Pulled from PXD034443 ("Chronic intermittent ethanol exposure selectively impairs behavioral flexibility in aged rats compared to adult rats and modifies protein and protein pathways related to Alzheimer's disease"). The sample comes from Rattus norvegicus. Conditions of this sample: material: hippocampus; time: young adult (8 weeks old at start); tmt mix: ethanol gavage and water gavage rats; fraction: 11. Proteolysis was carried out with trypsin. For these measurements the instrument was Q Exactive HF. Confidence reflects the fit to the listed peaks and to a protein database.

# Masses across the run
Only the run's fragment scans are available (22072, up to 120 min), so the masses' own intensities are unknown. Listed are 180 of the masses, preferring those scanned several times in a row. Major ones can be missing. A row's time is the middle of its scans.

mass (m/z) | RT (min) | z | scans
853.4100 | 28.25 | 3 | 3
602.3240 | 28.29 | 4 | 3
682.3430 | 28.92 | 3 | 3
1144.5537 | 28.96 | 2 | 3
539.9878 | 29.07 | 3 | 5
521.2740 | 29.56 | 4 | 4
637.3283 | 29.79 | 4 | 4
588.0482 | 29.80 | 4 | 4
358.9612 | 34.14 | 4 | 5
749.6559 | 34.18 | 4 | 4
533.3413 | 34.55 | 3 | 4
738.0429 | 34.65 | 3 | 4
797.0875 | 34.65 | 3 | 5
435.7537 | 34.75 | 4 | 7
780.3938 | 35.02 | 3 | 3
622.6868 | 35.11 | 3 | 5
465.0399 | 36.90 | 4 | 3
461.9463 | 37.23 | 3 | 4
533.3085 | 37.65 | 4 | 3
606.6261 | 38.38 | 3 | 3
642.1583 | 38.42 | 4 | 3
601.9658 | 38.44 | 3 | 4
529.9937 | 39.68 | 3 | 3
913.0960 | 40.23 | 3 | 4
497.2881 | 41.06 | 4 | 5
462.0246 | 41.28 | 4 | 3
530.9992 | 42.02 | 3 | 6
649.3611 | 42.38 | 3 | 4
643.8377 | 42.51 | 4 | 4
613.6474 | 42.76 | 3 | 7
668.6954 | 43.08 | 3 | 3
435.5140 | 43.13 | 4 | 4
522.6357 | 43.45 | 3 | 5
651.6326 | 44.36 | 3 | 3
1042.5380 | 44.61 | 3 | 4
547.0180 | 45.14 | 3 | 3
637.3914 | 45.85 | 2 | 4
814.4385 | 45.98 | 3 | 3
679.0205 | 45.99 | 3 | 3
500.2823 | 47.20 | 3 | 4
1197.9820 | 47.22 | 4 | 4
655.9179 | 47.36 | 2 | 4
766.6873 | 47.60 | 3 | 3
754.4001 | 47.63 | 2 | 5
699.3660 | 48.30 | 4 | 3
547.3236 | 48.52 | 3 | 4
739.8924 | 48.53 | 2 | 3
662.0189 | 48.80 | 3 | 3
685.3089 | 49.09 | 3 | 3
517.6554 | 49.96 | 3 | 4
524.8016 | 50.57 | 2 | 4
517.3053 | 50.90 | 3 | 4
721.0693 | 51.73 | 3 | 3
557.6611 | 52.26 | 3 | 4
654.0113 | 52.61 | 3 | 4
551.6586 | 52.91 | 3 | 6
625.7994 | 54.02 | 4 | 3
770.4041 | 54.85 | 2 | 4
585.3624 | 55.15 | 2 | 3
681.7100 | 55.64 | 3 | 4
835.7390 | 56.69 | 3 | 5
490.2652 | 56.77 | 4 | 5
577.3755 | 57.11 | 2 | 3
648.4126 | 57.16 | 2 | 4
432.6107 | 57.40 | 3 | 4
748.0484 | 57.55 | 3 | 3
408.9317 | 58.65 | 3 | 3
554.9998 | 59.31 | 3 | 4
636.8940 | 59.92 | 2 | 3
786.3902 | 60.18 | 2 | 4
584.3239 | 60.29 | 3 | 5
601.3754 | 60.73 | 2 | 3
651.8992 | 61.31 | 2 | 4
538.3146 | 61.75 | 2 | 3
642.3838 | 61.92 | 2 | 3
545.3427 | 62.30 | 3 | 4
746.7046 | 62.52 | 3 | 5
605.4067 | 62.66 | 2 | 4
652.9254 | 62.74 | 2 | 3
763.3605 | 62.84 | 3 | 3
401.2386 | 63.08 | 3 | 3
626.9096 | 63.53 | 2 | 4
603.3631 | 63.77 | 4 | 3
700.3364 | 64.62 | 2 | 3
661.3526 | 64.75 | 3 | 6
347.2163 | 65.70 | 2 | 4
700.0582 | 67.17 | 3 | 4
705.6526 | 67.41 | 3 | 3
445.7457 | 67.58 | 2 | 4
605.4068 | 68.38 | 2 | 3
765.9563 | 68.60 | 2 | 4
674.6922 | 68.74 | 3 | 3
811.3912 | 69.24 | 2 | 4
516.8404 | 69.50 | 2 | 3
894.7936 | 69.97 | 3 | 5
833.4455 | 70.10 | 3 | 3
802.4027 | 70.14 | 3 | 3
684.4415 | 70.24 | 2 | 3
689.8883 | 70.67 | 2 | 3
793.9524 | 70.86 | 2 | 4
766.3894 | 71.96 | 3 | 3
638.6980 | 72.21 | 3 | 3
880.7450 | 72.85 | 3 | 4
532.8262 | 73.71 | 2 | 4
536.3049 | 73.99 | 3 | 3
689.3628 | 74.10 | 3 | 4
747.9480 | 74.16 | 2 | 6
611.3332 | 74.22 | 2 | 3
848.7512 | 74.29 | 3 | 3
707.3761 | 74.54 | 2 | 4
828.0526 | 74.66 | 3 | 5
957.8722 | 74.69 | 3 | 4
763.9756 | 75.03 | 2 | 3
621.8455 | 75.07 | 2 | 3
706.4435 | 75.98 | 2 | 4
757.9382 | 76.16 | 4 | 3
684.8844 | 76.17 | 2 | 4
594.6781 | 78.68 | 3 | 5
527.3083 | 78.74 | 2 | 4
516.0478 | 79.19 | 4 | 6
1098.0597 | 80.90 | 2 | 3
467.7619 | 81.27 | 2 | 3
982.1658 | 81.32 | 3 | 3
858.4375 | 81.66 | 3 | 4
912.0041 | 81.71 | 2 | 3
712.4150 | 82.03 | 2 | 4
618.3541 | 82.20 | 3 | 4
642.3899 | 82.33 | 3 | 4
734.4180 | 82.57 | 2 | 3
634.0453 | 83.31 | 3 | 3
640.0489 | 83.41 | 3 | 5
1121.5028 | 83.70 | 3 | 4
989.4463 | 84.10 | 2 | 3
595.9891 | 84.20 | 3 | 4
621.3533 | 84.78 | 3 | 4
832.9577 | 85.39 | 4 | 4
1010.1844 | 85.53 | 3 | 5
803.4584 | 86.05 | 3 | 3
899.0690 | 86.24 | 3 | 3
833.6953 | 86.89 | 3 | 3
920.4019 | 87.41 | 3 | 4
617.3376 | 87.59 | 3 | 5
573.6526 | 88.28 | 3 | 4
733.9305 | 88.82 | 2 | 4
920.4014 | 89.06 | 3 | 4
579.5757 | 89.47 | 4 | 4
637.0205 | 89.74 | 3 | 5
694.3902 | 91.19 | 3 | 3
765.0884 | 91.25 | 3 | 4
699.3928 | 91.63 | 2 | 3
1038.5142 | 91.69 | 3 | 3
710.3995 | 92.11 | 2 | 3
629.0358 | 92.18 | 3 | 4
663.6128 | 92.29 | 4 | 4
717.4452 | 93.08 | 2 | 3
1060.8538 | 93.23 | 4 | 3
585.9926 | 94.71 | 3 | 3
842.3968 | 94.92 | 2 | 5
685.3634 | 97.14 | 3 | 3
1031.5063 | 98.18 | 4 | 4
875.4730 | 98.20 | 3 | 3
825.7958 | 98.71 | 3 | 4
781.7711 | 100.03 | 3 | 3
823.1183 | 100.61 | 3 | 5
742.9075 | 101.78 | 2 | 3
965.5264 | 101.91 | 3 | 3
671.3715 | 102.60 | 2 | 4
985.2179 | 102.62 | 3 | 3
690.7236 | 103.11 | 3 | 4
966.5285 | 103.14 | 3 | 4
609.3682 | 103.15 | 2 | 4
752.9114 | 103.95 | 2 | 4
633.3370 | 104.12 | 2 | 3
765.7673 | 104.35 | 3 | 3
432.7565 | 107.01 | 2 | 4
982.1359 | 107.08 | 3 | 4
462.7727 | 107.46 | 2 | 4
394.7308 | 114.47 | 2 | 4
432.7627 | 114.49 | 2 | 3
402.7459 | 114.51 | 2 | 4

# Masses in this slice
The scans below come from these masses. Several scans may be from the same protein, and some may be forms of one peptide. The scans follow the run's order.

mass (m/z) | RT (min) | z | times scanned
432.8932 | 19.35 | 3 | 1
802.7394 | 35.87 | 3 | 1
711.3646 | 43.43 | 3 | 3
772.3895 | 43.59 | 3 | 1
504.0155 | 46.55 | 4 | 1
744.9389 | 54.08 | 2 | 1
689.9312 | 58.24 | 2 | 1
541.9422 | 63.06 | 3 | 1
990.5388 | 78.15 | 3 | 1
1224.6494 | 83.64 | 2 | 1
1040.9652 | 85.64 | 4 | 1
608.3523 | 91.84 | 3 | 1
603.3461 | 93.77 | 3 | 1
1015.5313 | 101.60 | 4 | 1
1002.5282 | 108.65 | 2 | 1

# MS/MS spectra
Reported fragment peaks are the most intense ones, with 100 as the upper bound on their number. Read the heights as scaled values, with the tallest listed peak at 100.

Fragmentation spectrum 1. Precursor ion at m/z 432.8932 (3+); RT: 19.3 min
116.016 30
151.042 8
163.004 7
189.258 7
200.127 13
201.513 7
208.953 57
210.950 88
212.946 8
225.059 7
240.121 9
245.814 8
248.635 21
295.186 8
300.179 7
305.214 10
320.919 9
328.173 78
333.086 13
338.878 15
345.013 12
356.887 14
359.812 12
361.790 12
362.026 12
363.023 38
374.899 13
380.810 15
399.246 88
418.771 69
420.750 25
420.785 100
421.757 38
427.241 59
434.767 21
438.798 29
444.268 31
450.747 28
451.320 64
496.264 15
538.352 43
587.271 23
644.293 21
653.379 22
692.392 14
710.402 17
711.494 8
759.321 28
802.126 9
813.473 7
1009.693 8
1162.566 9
Marked peaks: 451.320 (y1+), 538.352 (y2+), 653.379 (y3+), 710.402 (y4+), 328.173 (b3+), 427.241 (b4+), 587.271 (b5+), 644.293 (b6+), 759.321 (b7+), 692.392 (y4-H2O+), 300.179 (a3+), 399.246 (a4+), 333.086 (C[Carbamidomethyl]GD internal), 305.214 (whole tag)
Top hit: RGNVC[Carbamidomethyl]GDSK[TMTpro] (confidence 99%)

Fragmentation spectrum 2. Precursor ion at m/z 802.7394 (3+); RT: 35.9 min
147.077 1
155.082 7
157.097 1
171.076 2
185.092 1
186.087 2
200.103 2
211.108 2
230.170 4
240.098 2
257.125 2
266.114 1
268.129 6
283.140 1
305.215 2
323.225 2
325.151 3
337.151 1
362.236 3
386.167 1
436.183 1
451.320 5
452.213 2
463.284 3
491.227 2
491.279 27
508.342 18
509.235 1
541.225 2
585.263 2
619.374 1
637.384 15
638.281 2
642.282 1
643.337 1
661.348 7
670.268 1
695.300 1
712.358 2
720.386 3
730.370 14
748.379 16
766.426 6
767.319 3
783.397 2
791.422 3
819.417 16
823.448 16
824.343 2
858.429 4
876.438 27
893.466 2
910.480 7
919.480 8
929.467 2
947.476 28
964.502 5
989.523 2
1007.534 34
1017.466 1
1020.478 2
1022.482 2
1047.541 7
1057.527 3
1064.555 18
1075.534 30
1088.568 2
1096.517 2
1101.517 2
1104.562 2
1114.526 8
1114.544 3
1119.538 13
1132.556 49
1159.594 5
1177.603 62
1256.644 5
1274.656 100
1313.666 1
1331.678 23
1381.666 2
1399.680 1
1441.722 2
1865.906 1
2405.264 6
Marked peaks: 451.320 (y1+), 508.342 (y2+), 637.384 (y3+), 766.426 (y4+), 823.448 (y5+), 910.480 (y6+), 1007.534 (y7+), 1064.555 (y8+), 1177.603 (y9+), 1274.656 (y10+), 1331.678 (y11+), 730.370 (y12++), 362.236 (b1+), 491.279 (b2+), 661.348 (b4+), 748.379 (b5+), 819.417 (b6+), 876.438 (b7+), 947.476 (b8+), 1075.534 (b9+), 1132.556 (b10+), 1399.680 (b13+), 619.374 (y3-H2O+), 989.523 (y7-H2O+), 1159.594 (y9-H2O+), 1256.644 (y10-H2O+), 1313.666 (y11-H2O+), 1441.722 (y12-H2O+), 643.337 (b4-H2O+), 858.429 (b7-H2O+), 929.467 (b8-H2O+), 1057.527 (b9-H2O+), 1114.544 (b10-H2O+), 1381.666 (b13-H2O+), 463.284 (a2+), 720.386 (a5+), 791.422 (a6+), 919.480 (a8+), 1047.541 (a9+), 1104.562 (a10+), 155.082 (GP internal), 157.097 (PS-CO internal), 171.076 (P[Oxidation]G internal), 185.092 (PS internal), 186.087 (QG internal), 200.103 (AQ internal), 211.108 (PP[Oxidation] internal), 257.125 (GAQ internal), 268.129 (GPP[Oxidation] internal), 283.140 (QGP internal), 325.151 (GPP[Oxidation]G internal), 386.167 (P[Oxidation]GSAG internal), 452.213 (PP[Oxidation]GPS internal), 509.235 (PP[Oxidation]GPSG internal), 541.225 (P[Oxidation]GPSGE internal), 305.215 (whole tag)
Top hit: [TMTpro]-GEP[Oxidation]GSAGAQGPP[Oxidation]GPSGEEGK[TMTpro] (confidence 75%)

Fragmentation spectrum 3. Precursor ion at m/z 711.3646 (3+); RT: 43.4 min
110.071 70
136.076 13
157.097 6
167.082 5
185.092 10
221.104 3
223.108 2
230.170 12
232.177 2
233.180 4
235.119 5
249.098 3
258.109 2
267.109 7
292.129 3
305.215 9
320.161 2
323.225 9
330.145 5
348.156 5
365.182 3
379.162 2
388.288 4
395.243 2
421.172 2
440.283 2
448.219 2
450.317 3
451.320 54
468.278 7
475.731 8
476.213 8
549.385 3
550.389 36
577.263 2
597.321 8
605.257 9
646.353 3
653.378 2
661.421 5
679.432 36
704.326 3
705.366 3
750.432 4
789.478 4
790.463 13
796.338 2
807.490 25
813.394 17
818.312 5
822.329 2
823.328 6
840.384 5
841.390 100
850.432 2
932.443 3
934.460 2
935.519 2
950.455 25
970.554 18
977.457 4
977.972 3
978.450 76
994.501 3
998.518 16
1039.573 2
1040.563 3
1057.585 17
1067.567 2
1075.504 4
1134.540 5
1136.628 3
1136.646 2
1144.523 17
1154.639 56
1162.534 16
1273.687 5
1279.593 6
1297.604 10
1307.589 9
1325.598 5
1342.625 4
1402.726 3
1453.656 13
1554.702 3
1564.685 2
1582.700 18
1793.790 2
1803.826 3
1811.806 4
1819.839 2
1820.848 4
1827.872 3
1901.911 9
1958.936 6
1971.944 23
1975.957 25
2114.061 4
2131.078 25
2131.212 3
Marked peaks: 451.320 (y1+), 550.389 (y2+), 679.432 (y3+), 807.490 (y4+), 970.554 (y5+), 1057.585 (y6+), 1154.639 (y7+), 646.353 (y8++), 468.278 (b1+), 597.321 (b2+), 841.390 (b4+), 978.450 (b5+), 1075.504 (b6+), 1162.534 (b7+), 1325.598 (b8+), 1453.656 (b9+), 1582.700 (b10+), 661.421 (y3-H2O+), 789.478 (y4-H2O+), 790.463 (y4-NH3+), 395.243 (y4-H2O++), 1039.573 (y6-H2O+), 1040.563 (y6-NH3+), 1136.628 (y7-H2O+), 1273.687 (y8-H2O+), 1402.726 (y9-H2O+), 1144.523 (b7-H2O+), 1307.589 (b8-H2O+), 1564.685 (b10-H2O+), 440.283 (a1+), 813.394 (a4+), 950.455 (a5+), 1134.540 (a7+), 1297.604 (a8+), 1554.702 (a10+), 705.366 (precursor-H2O+++), 157.097 (PS-CO internal), 167.082 (PS-H2O internal), 185.092 (PS internal), 235.119 (HP internal), 249.098 (EH-H2O internal), 258.109 (QE internal), 267.109 (EH internal), 292.129 (YQ internal), 330.145 (PSY-H2O internal), 348.156 (PSY internal), 379.162 (SYQ internal), 421.172 (YQE internal), 476.213 (PSYQ internal), 605.257 (PSYQE internal), 704.326 (PSYQEV internal), 110.071 (imm. H), 136.076 (imm. Y), 305.215 (whole tag)
Top hit: [TMTpro]-YEDEHPSYQEVK[TMTpro] (confidence 99%)

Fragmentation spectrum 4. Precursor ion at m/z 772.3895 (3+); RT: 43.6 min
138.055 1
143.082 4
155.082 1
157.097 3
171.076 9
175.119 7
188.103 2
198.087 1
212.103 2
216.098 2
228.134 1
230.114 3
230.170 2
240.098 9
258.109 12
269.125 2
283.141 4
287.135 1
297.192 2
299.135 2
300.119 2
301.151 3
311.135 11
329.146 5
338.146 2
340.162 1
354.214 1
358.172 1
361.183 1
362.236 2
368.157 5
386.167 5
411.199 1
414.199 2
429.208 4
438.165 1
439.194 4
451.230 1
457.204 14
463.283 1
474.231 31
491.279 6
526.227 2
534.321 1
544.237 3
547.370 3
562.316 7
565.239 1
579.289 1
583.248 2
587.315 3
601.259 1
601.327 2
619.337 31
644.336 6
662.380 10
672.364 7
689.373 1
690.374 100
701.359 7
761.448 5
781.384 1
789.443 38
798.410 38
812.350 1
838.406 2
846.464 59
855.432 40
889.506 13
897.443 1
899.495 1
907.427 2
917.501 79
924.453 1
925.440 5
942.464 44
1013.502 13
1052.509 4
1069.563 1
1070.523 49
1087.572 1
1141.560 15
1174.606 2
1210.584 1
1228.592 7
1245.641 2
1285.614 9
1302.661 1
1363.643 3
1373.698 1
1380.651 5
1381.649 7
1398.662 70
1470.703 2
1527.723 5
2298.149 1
Marked peaks: 175.119 (y1+), 361.183 (y3+), 474.231 (y4+), 587.315 (y5+), 644.336 (y6+), 701.359 (y7+), 798.410 (y8+), 855.432 (y9+), 942.464 (y10+), 1013.502 (y11+), 1070.523 (y12+), 1141.560 (y13+), 1228.592 (y14+), 1285.614 (y15+), 1398.662 (y16+), 362.236 (b1+), 491.279 (b2+), 562.316 (b3+), 619.337 (b4+), 690.374 (b5+), 789.443 (b6+), 846.464 (b7+), 917.501 (b8+), 1087.572 (b10+), 1174.606 (b11+), 1245.641 (b12+), 1302.661 (b13+), 1373.698 (b14+), 287.135 (y2-NH3+), 457.204 (y4-NH3+), 781.384 (y8-NH3+), 838.406 (y9-NH3+), 924.453 (y10-H2O+), 925.440 (y10-NH3+), 1052.509 (y12-H2O+), 1210.584 (y14-H2O+), 1380.651 (y16-H2O+), 601.327 (b4-H2O+), 672.364 (b5-H2O+), 899.495 (b8-H2O+), 1069.563 (b10-H2O+), 463.283 (a2+), 534.321 (a3+), 662.380 (a5+), 761.448 (a6+), 889.506 (a8+), 143.082 (P[Oxidation]G-CO internal), 155.082 (GP internal), 157.097 (VG internal), 171.076 (P[Oxidation]G internal), 198.087 (GSA-H2O internal), 212.103 (GPG internal), 216.098 (GSA internal), 228.134 (GAV internal), 240.098 (EAG-H2O internal), 258.109 (EAG internal), 269.125 (GPGG internal), 299.135 (GAP[Oxidation]G internal), 300.119 (P[Oxidation]GE internal), 329.146 (EAGA internal), 386.167 (P[Oxidation]GSAG internal), 1381.649 (y16-H2O+ isotope)
Top hit: [TMTpro]-GEAGAVGAP[Oxidation]GSAGASGPGGLP[Oxidation]GER (confidence 90%)

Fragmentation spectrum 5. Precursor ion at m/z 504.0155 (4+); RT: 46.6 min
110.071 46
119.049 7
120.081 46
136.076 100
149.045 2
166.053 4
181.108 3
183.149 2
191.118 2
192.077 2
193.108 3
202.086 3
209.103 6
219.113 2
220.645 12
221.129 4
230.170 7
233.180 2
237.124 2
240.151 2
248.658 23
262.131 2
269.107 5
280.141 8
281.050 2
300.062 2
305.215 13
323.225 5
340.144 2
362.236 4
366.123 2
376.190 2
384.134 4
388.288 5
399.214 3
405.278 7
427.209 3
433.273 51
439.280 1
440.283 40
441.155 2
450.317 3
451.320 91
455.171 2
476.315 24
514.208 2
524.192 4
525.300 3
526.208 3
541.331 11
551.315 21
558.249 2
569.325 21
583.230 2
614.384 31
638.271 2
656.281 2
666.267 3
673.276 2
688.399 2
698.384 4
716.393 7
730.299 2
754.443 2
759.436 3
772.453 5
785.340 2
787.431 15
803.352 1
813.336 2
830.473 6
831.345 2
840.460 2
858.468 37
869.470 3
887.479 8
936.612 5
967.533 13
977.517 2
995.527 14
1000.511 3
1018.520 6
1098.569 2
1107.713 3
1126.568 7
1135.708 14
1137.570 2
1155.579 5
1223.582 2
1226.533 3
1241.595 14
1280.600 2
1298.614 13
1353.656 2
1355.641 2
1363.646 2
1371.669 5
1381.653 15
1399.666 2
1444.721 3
Marked peaks: 451.320 (y1+), 614.384 (y2+), 772.453 (y4+), 887.479 (y5+), 1018.520 (y6+), 1155.579 (y7+), 1444.721 (y10+), 569.325 (b2+), 716.393 (b3+), 787.431 (b4+), 858.468 (b5+), 995.527 (b6+), 1126.568 (b7+), 1241.595 (b8+), 1298.614 (b9+), 1399.666 (b10+), 754.443 (y4-H2O+), 869.470 (y5-H2O+), 1000.511 (y6-H2O+), 1137.570 (y7-H2O+), 551.315 (b2-H2O+), 698.384 (b3-H2O+), 840.460 (b5-H2O+), 977.517 (b6-H2O+), 1223.582 (b8-H2O+), 1280.600 (b9-H2O+), 1381.653 (b10-H2O+), 440.283 (a1+), 541.331 (a2+), 688.399 (a3+), 759.436 (a4+), 830.473 (a5+), 967.533 (a6+), 1098.569 (a7+), 1371.669 (a10+), 181.108 (AH-CO internal), 191.118 (FA-CO internal), 209.103 (AH internal), 219.113 (FA internal), 269.107 (HM internal), 280.141 (AAH internal), 340.144 (AHM internal), 384.134 (HMD internal), 427.209 (FAAH internal), 441.155 (HMDG internal), 455.171 (AHMD internal), 110.071 (imm. H), 120.081 (imm. F), 136.076 (imm. Y), 305.215 (whole tag)
Top hit: [TMTpro]-YTFAAHMDGTYK[TMTpro] (confidence 99%)

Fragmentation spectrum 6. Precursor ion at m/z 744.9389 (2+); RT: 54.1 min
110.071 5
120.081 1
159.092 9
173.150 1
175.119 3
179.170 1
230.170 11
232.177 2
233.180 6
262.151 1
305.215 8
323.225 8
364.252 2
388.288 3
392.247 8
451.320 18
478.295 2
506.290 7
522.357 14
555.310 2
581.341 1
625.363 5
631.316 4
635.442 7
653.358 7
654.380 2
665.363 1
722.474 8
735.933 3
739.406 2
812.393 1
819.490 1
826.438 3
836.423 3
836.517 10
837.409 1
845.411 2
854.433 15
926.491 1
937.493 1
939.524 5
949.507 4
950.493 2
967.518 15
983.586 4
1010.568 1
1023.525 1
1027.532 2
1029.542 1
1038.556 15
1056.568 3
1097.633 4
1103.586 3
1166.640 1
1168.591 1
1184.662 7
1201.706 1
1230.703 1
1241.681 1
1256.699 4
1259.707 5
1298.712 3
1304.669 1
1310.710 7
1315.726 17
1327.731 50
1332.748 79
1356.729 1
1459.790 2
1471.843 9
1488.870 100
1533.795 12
Marked peaks: 451.320 (y1+), 522.357 (y2+), 635.442 (y3+), 722.474 (y4+), 836.517 (y5+), 983.586 (y6+), 1097.633 (y7+), 392.247 (b1+), 506.290 (b2+), 653.358 (b3+), 854.433 (b5+), 967.518 (b6+), 1038.556 (b7+), 819.490 (y5-NH3+), 836.423 (b5-H2O+), 837.409 (b5-NH3+), 949.507 (b6-H2O+), 950.493 (b6-NH3+), 364.252 (a1+), 478.295 (a2+), 625.363 (a3+), 826.438 (a5+), 939.524 (a6+), 735.933 (precursor-H2O++), 1488.870 (precursor+), 120.081 (imm. F), 305.215 (whole tag)
Top hit: [TMTpro]-SNFNSLAK[TMTpro] (confidence 99%)

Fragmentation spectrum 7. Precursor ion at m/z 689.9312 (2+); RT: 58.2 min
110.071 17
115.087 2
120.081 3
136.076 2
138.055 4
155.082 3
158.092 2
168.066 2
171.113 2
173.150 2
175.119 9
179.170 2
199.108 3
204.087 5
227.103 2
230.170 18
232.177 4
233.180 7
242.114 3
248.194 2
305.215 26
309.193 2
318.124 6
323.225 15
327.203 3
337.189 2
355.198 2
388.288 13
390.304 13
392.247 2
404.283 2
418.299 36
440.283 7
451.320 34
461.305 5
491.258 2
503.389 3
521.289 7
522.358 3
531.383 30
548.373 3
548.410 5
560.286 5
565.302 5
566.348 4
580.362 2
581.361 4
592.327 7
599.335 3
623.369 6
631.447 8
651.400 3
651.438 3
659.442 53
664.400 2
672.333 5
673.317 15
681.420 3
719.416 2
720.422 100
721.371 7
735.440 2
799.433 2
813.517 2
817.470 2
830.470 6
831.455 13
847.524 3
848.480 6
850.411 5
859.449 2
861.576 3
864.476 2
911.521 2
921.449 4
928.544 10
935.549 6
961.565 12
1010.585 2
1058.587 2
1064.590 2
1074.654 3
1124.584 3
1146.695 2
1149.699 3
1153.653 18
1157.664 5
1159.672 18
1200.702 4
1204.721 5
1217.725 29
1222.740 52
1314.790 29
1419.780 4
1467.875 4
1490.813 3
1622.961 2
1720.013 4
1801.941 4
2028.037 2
Marked peaks: 451.320 (y1+), 566.348 (y2+), 623.369 (y3+), 720.422 (y4+), 848.480 (y5+), 961.565 (y6+), 418.299 (b1+), 531.383 (b2+), 659.442 (b3+), 813.517 (b5+), 928.544 (b6+), 830.470 (y5-H2O+), 831.455 (y5-NH3+), 911.521 (b6-NH3+), 390.304 (a1+), 503.389 (a2+), 631.447 (a3+), 681.420 (precursor-NH3++), 155.082 (PG internal), 305.215 (whole tag)
Top hit: [TMTpro]-LLQPGDK[TMTpro] (confidence 99%)

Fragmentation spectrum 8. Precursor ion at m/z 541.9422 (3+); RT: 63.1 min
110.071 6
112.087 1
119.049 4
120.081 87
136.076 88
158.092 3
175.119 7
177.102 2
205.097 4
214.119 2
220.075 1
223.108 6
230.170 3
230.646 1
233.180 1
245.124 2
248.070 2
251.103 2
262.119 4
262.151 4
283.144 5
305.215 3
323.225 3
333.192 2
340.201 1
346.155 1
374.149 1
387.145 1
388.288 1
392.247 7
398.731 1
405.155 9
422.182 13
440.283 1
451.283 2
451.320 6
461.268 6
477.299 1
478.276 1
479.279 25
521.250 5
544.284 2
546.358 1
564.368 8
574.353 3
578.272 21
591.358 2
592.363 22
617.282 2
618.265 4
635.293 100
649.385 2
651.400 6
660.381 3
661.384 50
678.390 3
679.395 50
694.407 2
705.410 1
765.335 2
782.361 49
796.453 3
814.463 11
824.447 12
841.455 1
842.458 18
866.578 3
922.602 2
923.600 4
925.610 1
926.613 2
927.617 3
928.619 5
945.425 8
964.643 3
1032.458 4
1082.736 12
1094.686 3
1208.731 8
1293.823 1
Marked peaks: 175.119 (y1+), 262.151 (y2+), 422.182 (y3+), 521.250 (y4+), 578.272 (y5+), 635.293 (y6+), 782.361 (y7+), 945.425 (y8+), 1032.458 (y9+), 392.247 (b1+), 479.279 (b2+), 592.363 (b3+), 679.395 (b4+), 842.458 (b5+), 158.092 (y1-NH3+), 245.124 (y2-NH3+), 405.155 (y3-NH3+), 617.282 (y6-H2O+), 618.265 (y6-NH3+), 765.335 (y7-NH3+), 461.268 (b2-H2O+), 574.353 (b3-H2O+), 661.384 (b4-H2O+), 824.447 (b5-H2O+), 451.283 (a2+), 564.368 (a3+), 651.400 (a4+), 814.463 (a5+), 177.102 (FG-CO internal), 205.097 (FG internal), 214.119 (GGV internal), 220.075 (C[Carbamidomethyl]S-CO internal), 223.108 (SY-CO internal), 248.070 (C[Carbamidomethyl]S internal), 251.103 (SY internal), 262.119 (FGG internal), 374.149 (GGVC[Carbamidomethyl] internal), 112.087 (imm. R-NH3), 120.081 (imm. F), 136.076 (imm. Y), 305.215 (whole tag)
Top hit: [TMTpro]-SSLSYFGGVC[Carbamidomethyl]SR (confidence 99%)

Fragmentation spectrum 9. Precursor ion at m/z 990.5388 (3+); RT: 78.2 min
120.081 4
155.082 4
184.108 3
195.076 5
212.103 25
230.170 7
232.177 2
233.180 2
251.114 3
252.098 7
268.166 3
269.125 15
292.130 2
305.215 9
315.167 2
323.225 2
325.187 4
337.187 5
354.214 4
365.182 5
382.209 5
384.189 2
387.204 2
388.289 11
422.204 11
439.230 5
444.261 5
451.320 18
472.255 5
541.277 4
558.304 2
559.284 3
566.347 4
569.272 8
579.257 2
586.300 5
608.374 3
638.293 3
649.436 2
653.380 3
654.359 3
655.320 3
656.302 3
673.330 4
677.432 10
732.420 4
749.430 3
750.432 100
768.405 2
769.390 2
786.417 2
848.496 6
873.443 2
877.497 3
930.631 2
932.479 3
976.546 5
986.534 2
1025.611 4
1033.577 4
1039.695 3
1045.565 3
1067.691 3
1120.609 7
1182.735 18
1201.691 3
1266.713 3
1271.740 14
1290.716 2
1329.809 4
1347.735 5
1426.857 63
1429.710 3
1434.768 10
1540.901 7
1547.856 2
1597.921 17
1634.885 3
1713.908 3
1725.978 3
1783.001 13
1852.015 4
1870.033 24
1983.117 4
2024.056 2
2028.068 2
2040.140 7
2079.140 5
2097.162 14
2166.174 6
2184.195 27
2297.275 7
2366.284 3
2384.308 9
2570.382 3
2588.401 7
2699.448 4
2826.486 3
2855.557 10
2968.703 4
Marked peaks: 451.320 (y1+), 566.347 (y2+), 653.380 (y3+), 750.432 (y4+), 1182.735 (y5+), 1329.809 (y6+), 1426.857 (y7+), 1540.901 (y8+), 1597.921 (y9+), 1725.978 (y10+), 1783.001 (y11+), 1870.033 (y12+), 1983.117 (y13+), 2040.140 (y14+), 2097.162 (y15+), 2184.195 (y16+), 2297.275 (y17+), 2384.308 (y18+), 2588.401 (y20+), 2855.557 (y23+), 212.103 (b2+), 269.125 (b3+), 382.209 (b4+), 439.230 (b5+), 586.300 (b6+), 673.330 (b7+), 786.417 (b8+), 873.443 (b9+), 1429.710 (b16+), 732.420 (y4-H2O+), 1852.015 (y12-H2O+), 2079.140 (y15-H2O+), 2166.174 (y16-H2O+), 2366.284 (y18-H2O+), 2570.382 (y20-H2O+), 195.076 (b2-NH3+), 251.114 (b3-H2O+), 252.098 (b3-NH3+), 365.182 (b4-NH3+), 422.204 (b5-NH3+), 569.272 (b6-NH3+), 655.320 (b7-H2O+), 656.302 (b7-NH3+), 768.405 (b8-H2O+), 769.390 (b8-NH3+), 184.108 (a2+), 354.214 (a4+), 558.304 (a6+), 155.082 (PG internal), 268.166 (PGL internal), 292.130 (GFS internal), 315.167 (ISGG internal), 325.187 (PGLG internal), 472.255 (PGLGF internal), 559.284 (PGLGFS internal), 677.432 (PFK[TMTpro] internal), 976.546 (PFK[TMTpro]PSD internal), 120.081 (imm. F), 305.215 (whole tag)
Top hit: NPGLGFSISGGISGQGNPFK[TMTpro]PSDK[TMTpro] (confidence 99%)

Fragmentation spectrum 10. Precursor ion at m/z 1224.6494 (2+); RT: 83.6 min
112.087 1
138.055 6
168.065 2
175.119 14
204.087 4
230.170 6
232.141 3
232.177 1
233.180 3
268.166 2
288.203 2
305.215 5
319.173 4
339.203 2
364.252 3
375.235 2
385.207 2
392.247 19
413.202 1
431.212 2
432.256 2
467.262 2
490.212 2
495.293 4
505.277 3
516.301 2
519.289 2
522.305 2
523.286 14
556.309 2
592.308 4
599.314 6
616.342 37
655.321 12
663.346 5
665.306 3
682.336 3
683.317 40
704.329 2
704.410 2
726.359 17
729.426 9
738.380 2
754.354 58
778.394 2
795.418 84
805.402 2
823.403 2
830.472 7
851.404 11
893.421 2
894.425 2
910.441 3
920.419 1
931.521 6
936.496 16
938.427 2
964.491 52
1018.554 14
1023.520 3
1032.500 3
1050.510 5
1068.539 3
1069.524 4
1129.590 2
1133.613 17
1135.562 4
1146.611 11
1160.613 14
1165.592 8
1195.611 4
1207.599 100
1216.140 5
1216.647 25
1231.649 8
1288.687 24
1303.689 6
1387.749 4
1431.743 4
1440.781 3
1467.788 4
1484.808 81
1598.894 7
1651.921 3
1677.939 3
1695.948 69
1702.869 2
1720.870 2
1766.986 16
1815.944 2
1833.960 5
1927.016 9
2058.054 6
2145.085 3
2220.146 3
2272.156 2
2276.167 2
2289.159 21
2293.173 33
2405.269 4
Marked peaks: 175.119 (y1+), 232.141 (y2+), 319.173 (y3+), 432.256 (y4+), 519.289 (y5+), 616.342 (y6+), 729.426 (y7+), 830.472 (y8+), 931.521 (y9+), 1018.554 (y10+), 1146.611 (y11+), 1288.687 (y13+), 1387.749 (y14+), 1484.808 (y15+), 392.247 (b1+), 523.286 (b2+), 683.317 (b3+), 754.354 (b4+), 851.404 (b5+), 964.491 (b6+), 1160.613 (b8+), 1231.649 (b9+), 599.314 (y6-NH3+), 1129.590 (y11-NH3+), 1467.788 (y15-NH3+), 505.277 (b2-H2O+), 665.306 (b3-H2O+), 1815.944 (b15-NH3+), 364.252 (a1+), 495.293 (a2+), 655.321 (a3+), 726.359 (a4+), 936.496 (a6+), 1216.140 (precursor-NH3++), 268.166 (PVA internal), 339.203 (PVAA internal), 385.207 (PSLS internal), 467.262 (PVAAQ internal), 112.087 (imm. R-NH3), 305.215 (whole tag)
Top hit: [TMTpro]-SMC[Carbamidomethyl]APLPVAAQSTTLPSLSGR (confidence 99%)

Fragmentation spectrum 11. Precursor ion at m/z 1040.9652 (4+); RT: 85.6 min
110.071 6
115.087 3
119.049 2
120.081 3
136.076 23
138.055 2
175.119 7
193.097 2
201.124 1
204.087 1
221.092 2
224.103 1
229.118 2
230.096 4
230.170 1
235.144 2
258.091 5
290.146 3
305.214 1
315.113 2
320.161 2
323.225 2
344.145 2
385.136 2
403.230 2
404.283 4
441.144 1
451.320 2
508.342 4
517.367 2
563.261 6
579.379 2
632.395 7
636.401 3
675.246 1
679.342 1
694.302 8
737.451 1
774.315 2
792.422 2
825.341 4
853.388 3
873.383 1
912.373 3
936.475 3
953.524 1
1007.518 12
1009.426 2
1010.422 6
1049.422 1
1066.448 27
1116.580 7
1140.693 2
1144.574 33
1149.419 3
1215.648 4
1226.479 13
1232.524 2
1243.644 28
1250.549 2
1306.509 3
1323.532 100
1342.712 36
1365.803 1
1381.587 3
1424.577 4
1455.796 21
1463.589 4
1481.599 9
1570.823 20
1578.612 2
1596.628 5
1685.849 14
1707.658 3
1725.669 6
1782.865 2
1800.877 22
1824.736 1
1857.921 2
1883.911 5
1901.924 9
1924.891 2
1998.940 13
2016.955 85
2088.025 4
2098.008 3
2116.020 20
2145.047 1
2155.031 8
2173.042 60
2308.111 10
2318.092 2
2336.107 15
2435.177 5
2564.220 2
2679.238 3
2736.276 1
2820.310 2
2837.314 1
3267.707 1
Marked peaks: 175.119 (y1+), 290.146 (y2+), 403.230 (y3+), 563.261 (y4+), 694.302 (y5+), 825.341 (y6+), 912.373 (y7+), 1009.426 (y8+), 1066.448 (y9+), 1226.479 (y10+), 1323.532 (y11+), 1424.577 (y12+), 1481.599 (y13+), 1596.628 (y14+), 1725.669 (y15+), 1824.736 (y16+), 404.283 (b1+), 517.367 (b2+), 632.395 (b3+), 792.422 (b4+), 936.475 (b6+), 1007.518 (b7+), 1144.574 (b8+), 1243.644 (b9+), 1342.712 (b10+), 1455.796 (b11+), 1570.823 (b12+), 1685.849 (b13+), 1800.877 (b14+), 1901.924 (b15+), 2016.955 (b16+), 2116.020 (b17+), 2173.042 (b18+), 2336.107 (b19+), 2435.177 (b20+), 2564.220 (b21+), 2679.238 (b22+), 2736.276 (b23+), 2837.314 (b24+), 1049.422 (y9-NH3+), 1306.509 (y11-NH3+), 1463.589 (y13-H2O+), 1578.612 (y14-H2O+), 1707.658 (y15-H2O+), 1782.865 (b14-H2O+), 1883.911 (b15-H2O+), 1998.940 (b16-H2O+), 2098.008 (b17-H2O+), 2155.031 (b18-H2O+), 2318.092 (b19-H2O+), 1116.580 (a8+), 1215.648 (a9+), 2088.025 (a17+), 2145.047 (a18+), 2308.111 (a19+), 193.097 (GY-CO internal), 201.124 (ID-CO internal), 221.092 (GY internal), 229.118 (ID internal), 230.096 (PC[Carbamidomethyl]-CO internal), 258.091 (PC[Carbamidomethyl] internal), 315.113 (PC[Carbamidomethyl]G internal), 320.161 (VGY internal), 344.145 (LDD internal), 110.071 (imm. H), 136.076 (imm. Y), 305.214 (whole tag), 1010.422 (y8+ isotope)
Top hit: [TMTpro]-VIDC[Carbamidomethyl]SGAHVVLDDDTDVGYVEDGTPC[Carbamidomethyl]GPSMMC[Carbamidomethyl]LDR with an M+1 precursor (confidence 99%)

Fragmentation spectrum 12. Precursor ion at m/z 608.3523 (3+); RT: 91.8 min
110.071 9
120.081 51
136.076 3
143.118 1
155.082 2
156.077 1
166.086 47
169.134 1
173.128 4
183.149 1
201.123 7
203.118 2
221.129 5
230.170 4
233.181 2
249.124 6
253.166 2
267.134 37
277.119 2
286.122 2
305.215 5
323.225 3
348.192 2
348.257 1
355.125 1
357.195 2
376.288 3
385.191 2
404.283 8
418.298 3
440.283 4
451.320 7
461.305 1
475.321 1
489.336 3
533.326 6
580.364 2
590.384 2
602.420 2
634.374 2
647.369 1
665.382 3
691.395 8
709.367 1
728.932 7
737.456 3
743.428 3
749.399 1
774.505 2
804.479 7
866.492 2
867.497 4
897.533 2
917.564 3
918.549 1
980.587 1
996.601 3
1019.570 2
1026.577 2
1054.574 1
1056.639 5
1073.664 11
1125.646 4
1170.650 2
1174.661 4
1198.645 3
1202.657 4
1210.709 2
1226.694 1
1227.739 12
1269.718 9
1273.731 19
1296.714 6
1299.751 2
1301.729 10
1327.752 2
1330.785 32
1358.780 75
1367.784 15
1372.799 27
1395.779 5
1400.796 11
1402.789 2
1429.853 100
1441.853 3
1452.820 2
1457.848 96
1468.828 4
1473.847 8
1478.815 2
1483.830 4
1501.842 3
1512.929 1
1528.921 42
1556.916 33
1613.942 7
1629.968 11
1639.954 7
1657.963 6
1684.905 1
Marked peaks: 166.086 (y1+), 267.134 (y2+), 1019.570 (y9+), 404.283 (b1+), 533.326 (b2+), 634.374 (b3+), 691.395 (b4+), 804.479 (b5+), 917.564 (b6+), 1073.664 (b7+), 1227.739 (b9+), 1358.780 (b10+), 1457.848 (b11+), 1556.916 (b12+), 1657.963 (b13+), 249.124 (y2-H2O+), 348.192 (y3-H2O+), 1056.639 (b7-NH3+), 1210.709 (b9-NH3+), 1639.954 (b13-H2O+), 376.288 (a1+), 1330.785 (a10+), 1429.853 (a11+), 1528.921 (a12+), 1629.968 (a13+), 155.082 (PG internal), 173.128 (VT-CO internal), 201.123 (VT internal), 286.122 (PGM internal), 385.191 (PGMV internal), 120.081 (imm. F), 305.215 (whole tag)
Top hit: [TMTpro]-VETGILRPGMVVTF (confidence 99%)

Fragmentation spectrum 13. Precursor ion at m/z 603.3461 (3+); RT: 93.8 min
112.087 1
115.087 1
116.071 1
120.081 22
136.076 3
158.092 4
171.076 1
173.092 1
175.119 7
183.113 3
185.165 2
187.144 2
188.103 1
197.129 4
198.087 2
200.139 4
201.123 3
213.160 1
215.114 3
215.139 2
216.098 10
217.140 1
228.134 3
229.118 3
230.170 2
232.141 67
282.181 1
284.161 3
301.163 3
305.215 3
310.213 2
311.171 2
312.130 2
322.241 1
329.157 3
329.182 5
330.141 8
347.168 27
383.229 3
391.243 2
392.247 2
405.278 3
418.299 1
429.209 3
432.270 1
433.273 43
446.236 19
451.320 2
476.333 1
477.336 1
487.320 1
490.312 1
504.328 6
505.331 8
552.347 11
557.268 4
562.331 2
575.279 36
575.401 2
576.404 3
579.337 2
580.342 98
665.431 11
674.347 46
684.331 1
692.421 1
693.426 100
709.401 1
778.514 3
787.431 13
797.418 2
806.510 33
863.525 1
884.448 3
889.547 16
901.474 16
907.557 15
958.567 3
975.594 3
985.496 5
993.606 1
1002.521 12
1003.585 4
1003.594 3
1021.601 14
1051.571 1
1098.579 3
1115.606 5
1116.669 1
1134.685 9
Marked peaks: 175.119 (y1+), 232.141 (y2+), 347.168 (y3+), 446.236 (y4+), 575.279 (y5+), 674.347 (y6+), 787.431 (y7+), 901.474 (y8+), 1002.521 (y9+), 1115.606 (y10+), 433.273 (b1+), 580.342 (b2+), 693.426 (b3+), 806.510 (b4+), 907.557 (b5+), 1021.601 (b6+), 1134.685 (b7+), 158.092 (y1-NH3+), 215.114 (y2-NH3+), 329.157 (y3-H2O+), 330.141 (y3-NH3+), 429.209 (y4-NH3+), 557.268 (y5-H2O+), 884.448 (y8-NH3+), 985.496 (y9-NH3+), 1098.579 (y10-NH3+), 562.331 (b2-H2O+), 889.547 (b5-H2O+), 1003.585 (b6-H2O+), 1116.669 (b7-H2O+), 405.278 (a1+), 552.347 (a2+), 665.431 (a3+), 778.514 (a4+), 993.606 (a6+), 185.165 (LV-CO internal), 187.144 (LT-CO internal), 188.103 (TN-CO internal), 197.129 (LT-H2O internal), 198.087 (TN-H2O internal), 200.139 (NL-CO internal), 201.123 (VE-CO internal), 213.160 (LV internal), 215.139 (LT internal), 216.098 (TN internal), 228.134 (NL internal), 229.118 (VE internal), 311.171 (LTN-H2O internal), 329.182 (LTN internal), 112.087 (imm. R-NH3), 120.081 (imm. F), 305.215 (whole tag)
Top hit: [TMTpro]-QFLLTNLVEVN[Deamidated]GR (confidence 99%)

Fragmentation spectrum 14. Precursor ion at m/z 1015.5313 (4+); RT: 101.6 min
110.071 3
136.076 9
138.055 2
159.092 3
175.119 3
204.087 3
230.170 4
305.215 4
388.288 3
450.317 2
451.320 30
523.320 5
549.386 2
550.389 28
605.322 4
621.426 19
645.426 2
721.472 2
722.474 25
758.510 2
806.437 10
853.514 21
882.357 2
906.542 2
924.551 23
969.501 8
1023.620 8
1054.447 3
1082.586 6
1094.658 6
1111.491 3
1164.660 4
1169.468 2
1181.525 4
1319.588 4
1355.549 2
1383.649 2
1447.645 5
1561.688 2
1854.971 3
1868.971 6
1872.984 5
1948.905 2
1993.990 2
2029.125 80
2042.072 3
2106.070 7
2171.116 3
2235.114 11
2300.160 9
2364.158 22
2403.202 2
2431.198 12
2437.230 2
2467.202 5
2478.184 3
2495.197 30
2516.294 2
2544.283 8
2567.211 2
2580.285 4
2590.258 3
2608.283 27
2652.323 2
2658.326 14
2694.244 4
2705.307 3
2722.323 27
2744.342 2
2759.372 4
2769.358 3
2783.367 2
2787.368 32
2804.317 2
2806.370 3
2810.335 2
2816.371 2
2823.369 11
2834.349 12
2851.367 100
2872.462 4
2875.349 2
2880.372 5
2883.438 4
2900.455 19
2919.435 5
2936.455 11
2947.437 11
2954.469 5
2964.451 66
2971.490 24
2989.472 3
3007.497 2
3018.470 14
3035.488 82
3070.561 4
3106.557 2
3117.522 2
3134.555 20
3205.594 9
Marked peaks: 451.320 (y1+), 550.389 (y2+), 621.426 (y3+), 722.474 (y4+), 853.514 (y5+), 924.551 (y6+), 1023.620 (y7+), 1094.658 (y8+), 605.322 (b3+), 1111.491 (b7+), 1319.588 (b9+), 1447.645 (b10+), 1561.688 (b11+), 1993.990 (b12+), 906.542 (y6-H2O+), 1383.649 (b10-CH4SO+), 2478.184 (b16-H2O+), 2705.307 (b18-H2O+), 2834.349 (b19-H2O+), 2947.437 (b20-H2O+), 3018.470 (b21-H2O+), 110.071 (imm. H), 305.215 (whole tag)
Top hit: [TMTpro]-GQDM[Oxidation]ETEAHQNK[TMTpro]LEEMINELAVAMTAVK[TMTpro] (confidence 99%)

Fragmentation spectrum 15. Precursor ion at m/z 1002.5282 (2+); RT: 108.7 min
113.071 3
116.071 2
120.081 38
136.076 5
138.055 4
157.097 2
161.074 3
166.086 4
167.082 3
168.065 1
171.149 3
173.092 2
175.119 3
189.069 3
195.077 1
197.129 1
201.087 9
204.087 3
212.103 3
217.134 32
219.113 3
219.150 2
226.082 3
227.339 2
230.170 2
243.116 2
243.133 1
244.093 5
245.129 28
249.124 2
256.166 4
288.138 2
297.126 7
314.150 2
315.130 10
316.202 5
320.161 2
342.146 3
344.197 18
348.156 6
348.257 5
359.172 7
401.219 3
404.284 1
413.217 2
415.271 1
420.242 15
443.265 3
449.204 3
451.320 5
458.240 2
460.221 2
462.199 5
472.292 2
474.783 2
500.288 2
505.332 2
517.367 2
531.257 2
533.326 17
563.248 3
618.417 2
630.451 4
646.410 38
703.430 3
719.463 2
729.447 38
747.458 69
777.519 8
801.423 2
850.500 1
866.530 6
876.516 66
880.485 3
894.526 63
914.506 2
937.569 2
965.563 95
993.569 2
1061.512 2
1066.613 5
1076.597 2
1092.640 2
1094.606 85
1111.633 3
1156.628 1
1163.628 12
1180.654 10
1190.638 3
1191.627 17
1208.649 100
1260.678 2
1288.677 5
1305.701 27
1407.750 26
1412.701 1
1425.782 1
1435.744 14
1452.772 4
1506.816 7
Marked peaks: 166.086 (y1+), 297.126 (y2+), 420.242 (b1+), 533.326 (b2+), 646.410 (b3+), 747.458 (b4+), 894.526 (b5+), 965.563 (b6+), 1094.606 (b7+), 1208.649 (b8+), 1305.701 (b9+), 1452.772 (b10+), 729.447 (b4-H2O+), 876.516 (b5-H2O+), 1076.597 (b7-H2O+), 1190.638 (b8-H2O+), 1191.627 (b8-NH3+), 1288.677 (b9-NH3+), 1435.744 (b10-NH3+), 505.332 (a2+), 618.417 (a3+), 719.463 (a4+), 866.530 (a5+), 937.569 (a6+), 1066.613 (a7+), 1180.654 (a8+), 157.097 (VG internal), 161.074 (GM-CO internal), 173.092 (AE-CO internal), 189.069 (GM internal), 201.087 (AE internal), 212.103 (NP internal), 217.134 (PF-CO internal), 219.113 (FA internal), 226.082 (EN-H2O internal), 244.093 (EN internal), 245.129 (PF internal), 249.124 (TF internal), 256.166 (VVG internal), 288.138 (VGM internal), 315.130 (AEN internal), 320.161 (TFA internal), 344.197 (PFV internal), 348.156 (FAE internal), 359.172 (NPF internal), 443.265 (PFVV internal), 449.204 (TFAE internal), 458.240 (NPFV internal), 462.199 (FAEN internal), 500.288 (PFVVG internal), 120.081 (imm. F)
Top hit: [TMTpro]-DILTFAENPFVVGMF (confidence 99%)

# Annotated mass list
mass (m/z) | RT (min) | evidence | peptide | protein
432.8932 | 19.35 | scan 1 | RGNVC[Carbamidomethyl]GDSK[TMTpro] | Eef1a2
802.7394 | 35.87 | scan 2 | [TMTpro]-GEP[Oxidation]GSAGAQGPP[Oxidation]GPSGEEGK[TMTpro] (uncertain) | Col1a2, if the peptide is right
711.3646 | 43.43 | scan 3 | [TMTpro]-YEDEHPSYQEVK[TMTpro] | Lrrc7
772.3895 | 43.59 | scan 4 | [TMTpro]-GEAGAVGAP[Oxidation]GSAGASGPGGLP[Oxidation]GER | Col1a2
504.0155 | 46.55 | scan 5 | [TMTpro]-YTFAAHMDGTYK[TMTpro] | Tmed2
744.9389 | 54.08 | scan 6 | [TMTpro]-SNFNSLAK[TMTpro] | Abhd11
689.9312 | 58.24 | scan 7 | [TMTpro]-LLQPGDK[TMTpro] | Lrrc7
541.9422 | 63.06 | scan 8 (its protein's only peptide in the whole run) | [TMTpro]-SSLSYFGGVC[Carbamidomethyl]SR | Adam23 (rests on one peptide)
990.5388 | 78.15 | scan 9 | NPGLGFSISGGISGQGNPFK[TMTpro]PSDK[TMTpro] | Lrrc7
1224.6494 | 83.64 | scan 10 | [TMTpro]-SMC[Carbamidomethyl]APLPVAAQSTTLPSLSGR | Lrrc7
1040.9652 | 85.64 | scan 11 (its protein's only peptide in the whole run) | [TMTpro]-VIDC[Carbamidomethyl]SGAHVVLDDDTDVGYVEDGTPC[Carbamidomethyl]GPSMMC[Carbamidomethyl]LDR with an M+1 precursor | Adam23 (rests on one peptide)
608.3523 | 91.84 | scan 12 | [TMTpro]-VETGILRPGMVVTF | Eef1a2
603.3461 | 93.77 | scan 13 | [TMTpro]-QFLLTNLVEVN[Deamidated]GR | Abhd11
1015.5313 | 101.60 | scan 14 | [TMTpro]-GQDM[Oxidation]ETEAHQNK[TMTpro]LEEMINELAVAMTAVK[TMTpro] | Tmed2
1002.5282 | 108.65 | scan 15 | [TMTpro]-DILTFAENPFVVGMF | Mast1

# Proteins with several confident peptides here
- Scans 1 and 12: 2 peptides of Elongation factor 1-alpha 2 (Eef1a2, P62632). These scans cover residues 267-280 and 322-330 of its 463 residues.
- Scans 3, 7, 9 and 10: 4 peptides of Leucine-rich repeat-containing protein 7 (Lrrc7, P70587). These scans cover residues 539-559, 1172-1183, 1407-1430 and 1446-1452 of its 1490 residues.
- Scans 5 and 14: 2 peptides of Transmembrane emp24 domain-containing protein 2 (Tmed2, Q63524). These scans cover residues 80-91 and 118-145 of its 201 residues.
- Scans 6 and 13: 2 peptides of sn-1-specific diacylglycerol lipase ABHD11 (Abhd11, A0A8I6AS56). These scans cover residues 107-114 and 244-256 of its 342 residues.
- Scans 8 and 11: 2 peptides of ADAM metallopeptidase domain 23 (Adam23, A0A8I6AMQ9). These scans cover residues 395-406 and 685-719 of its 879 residues.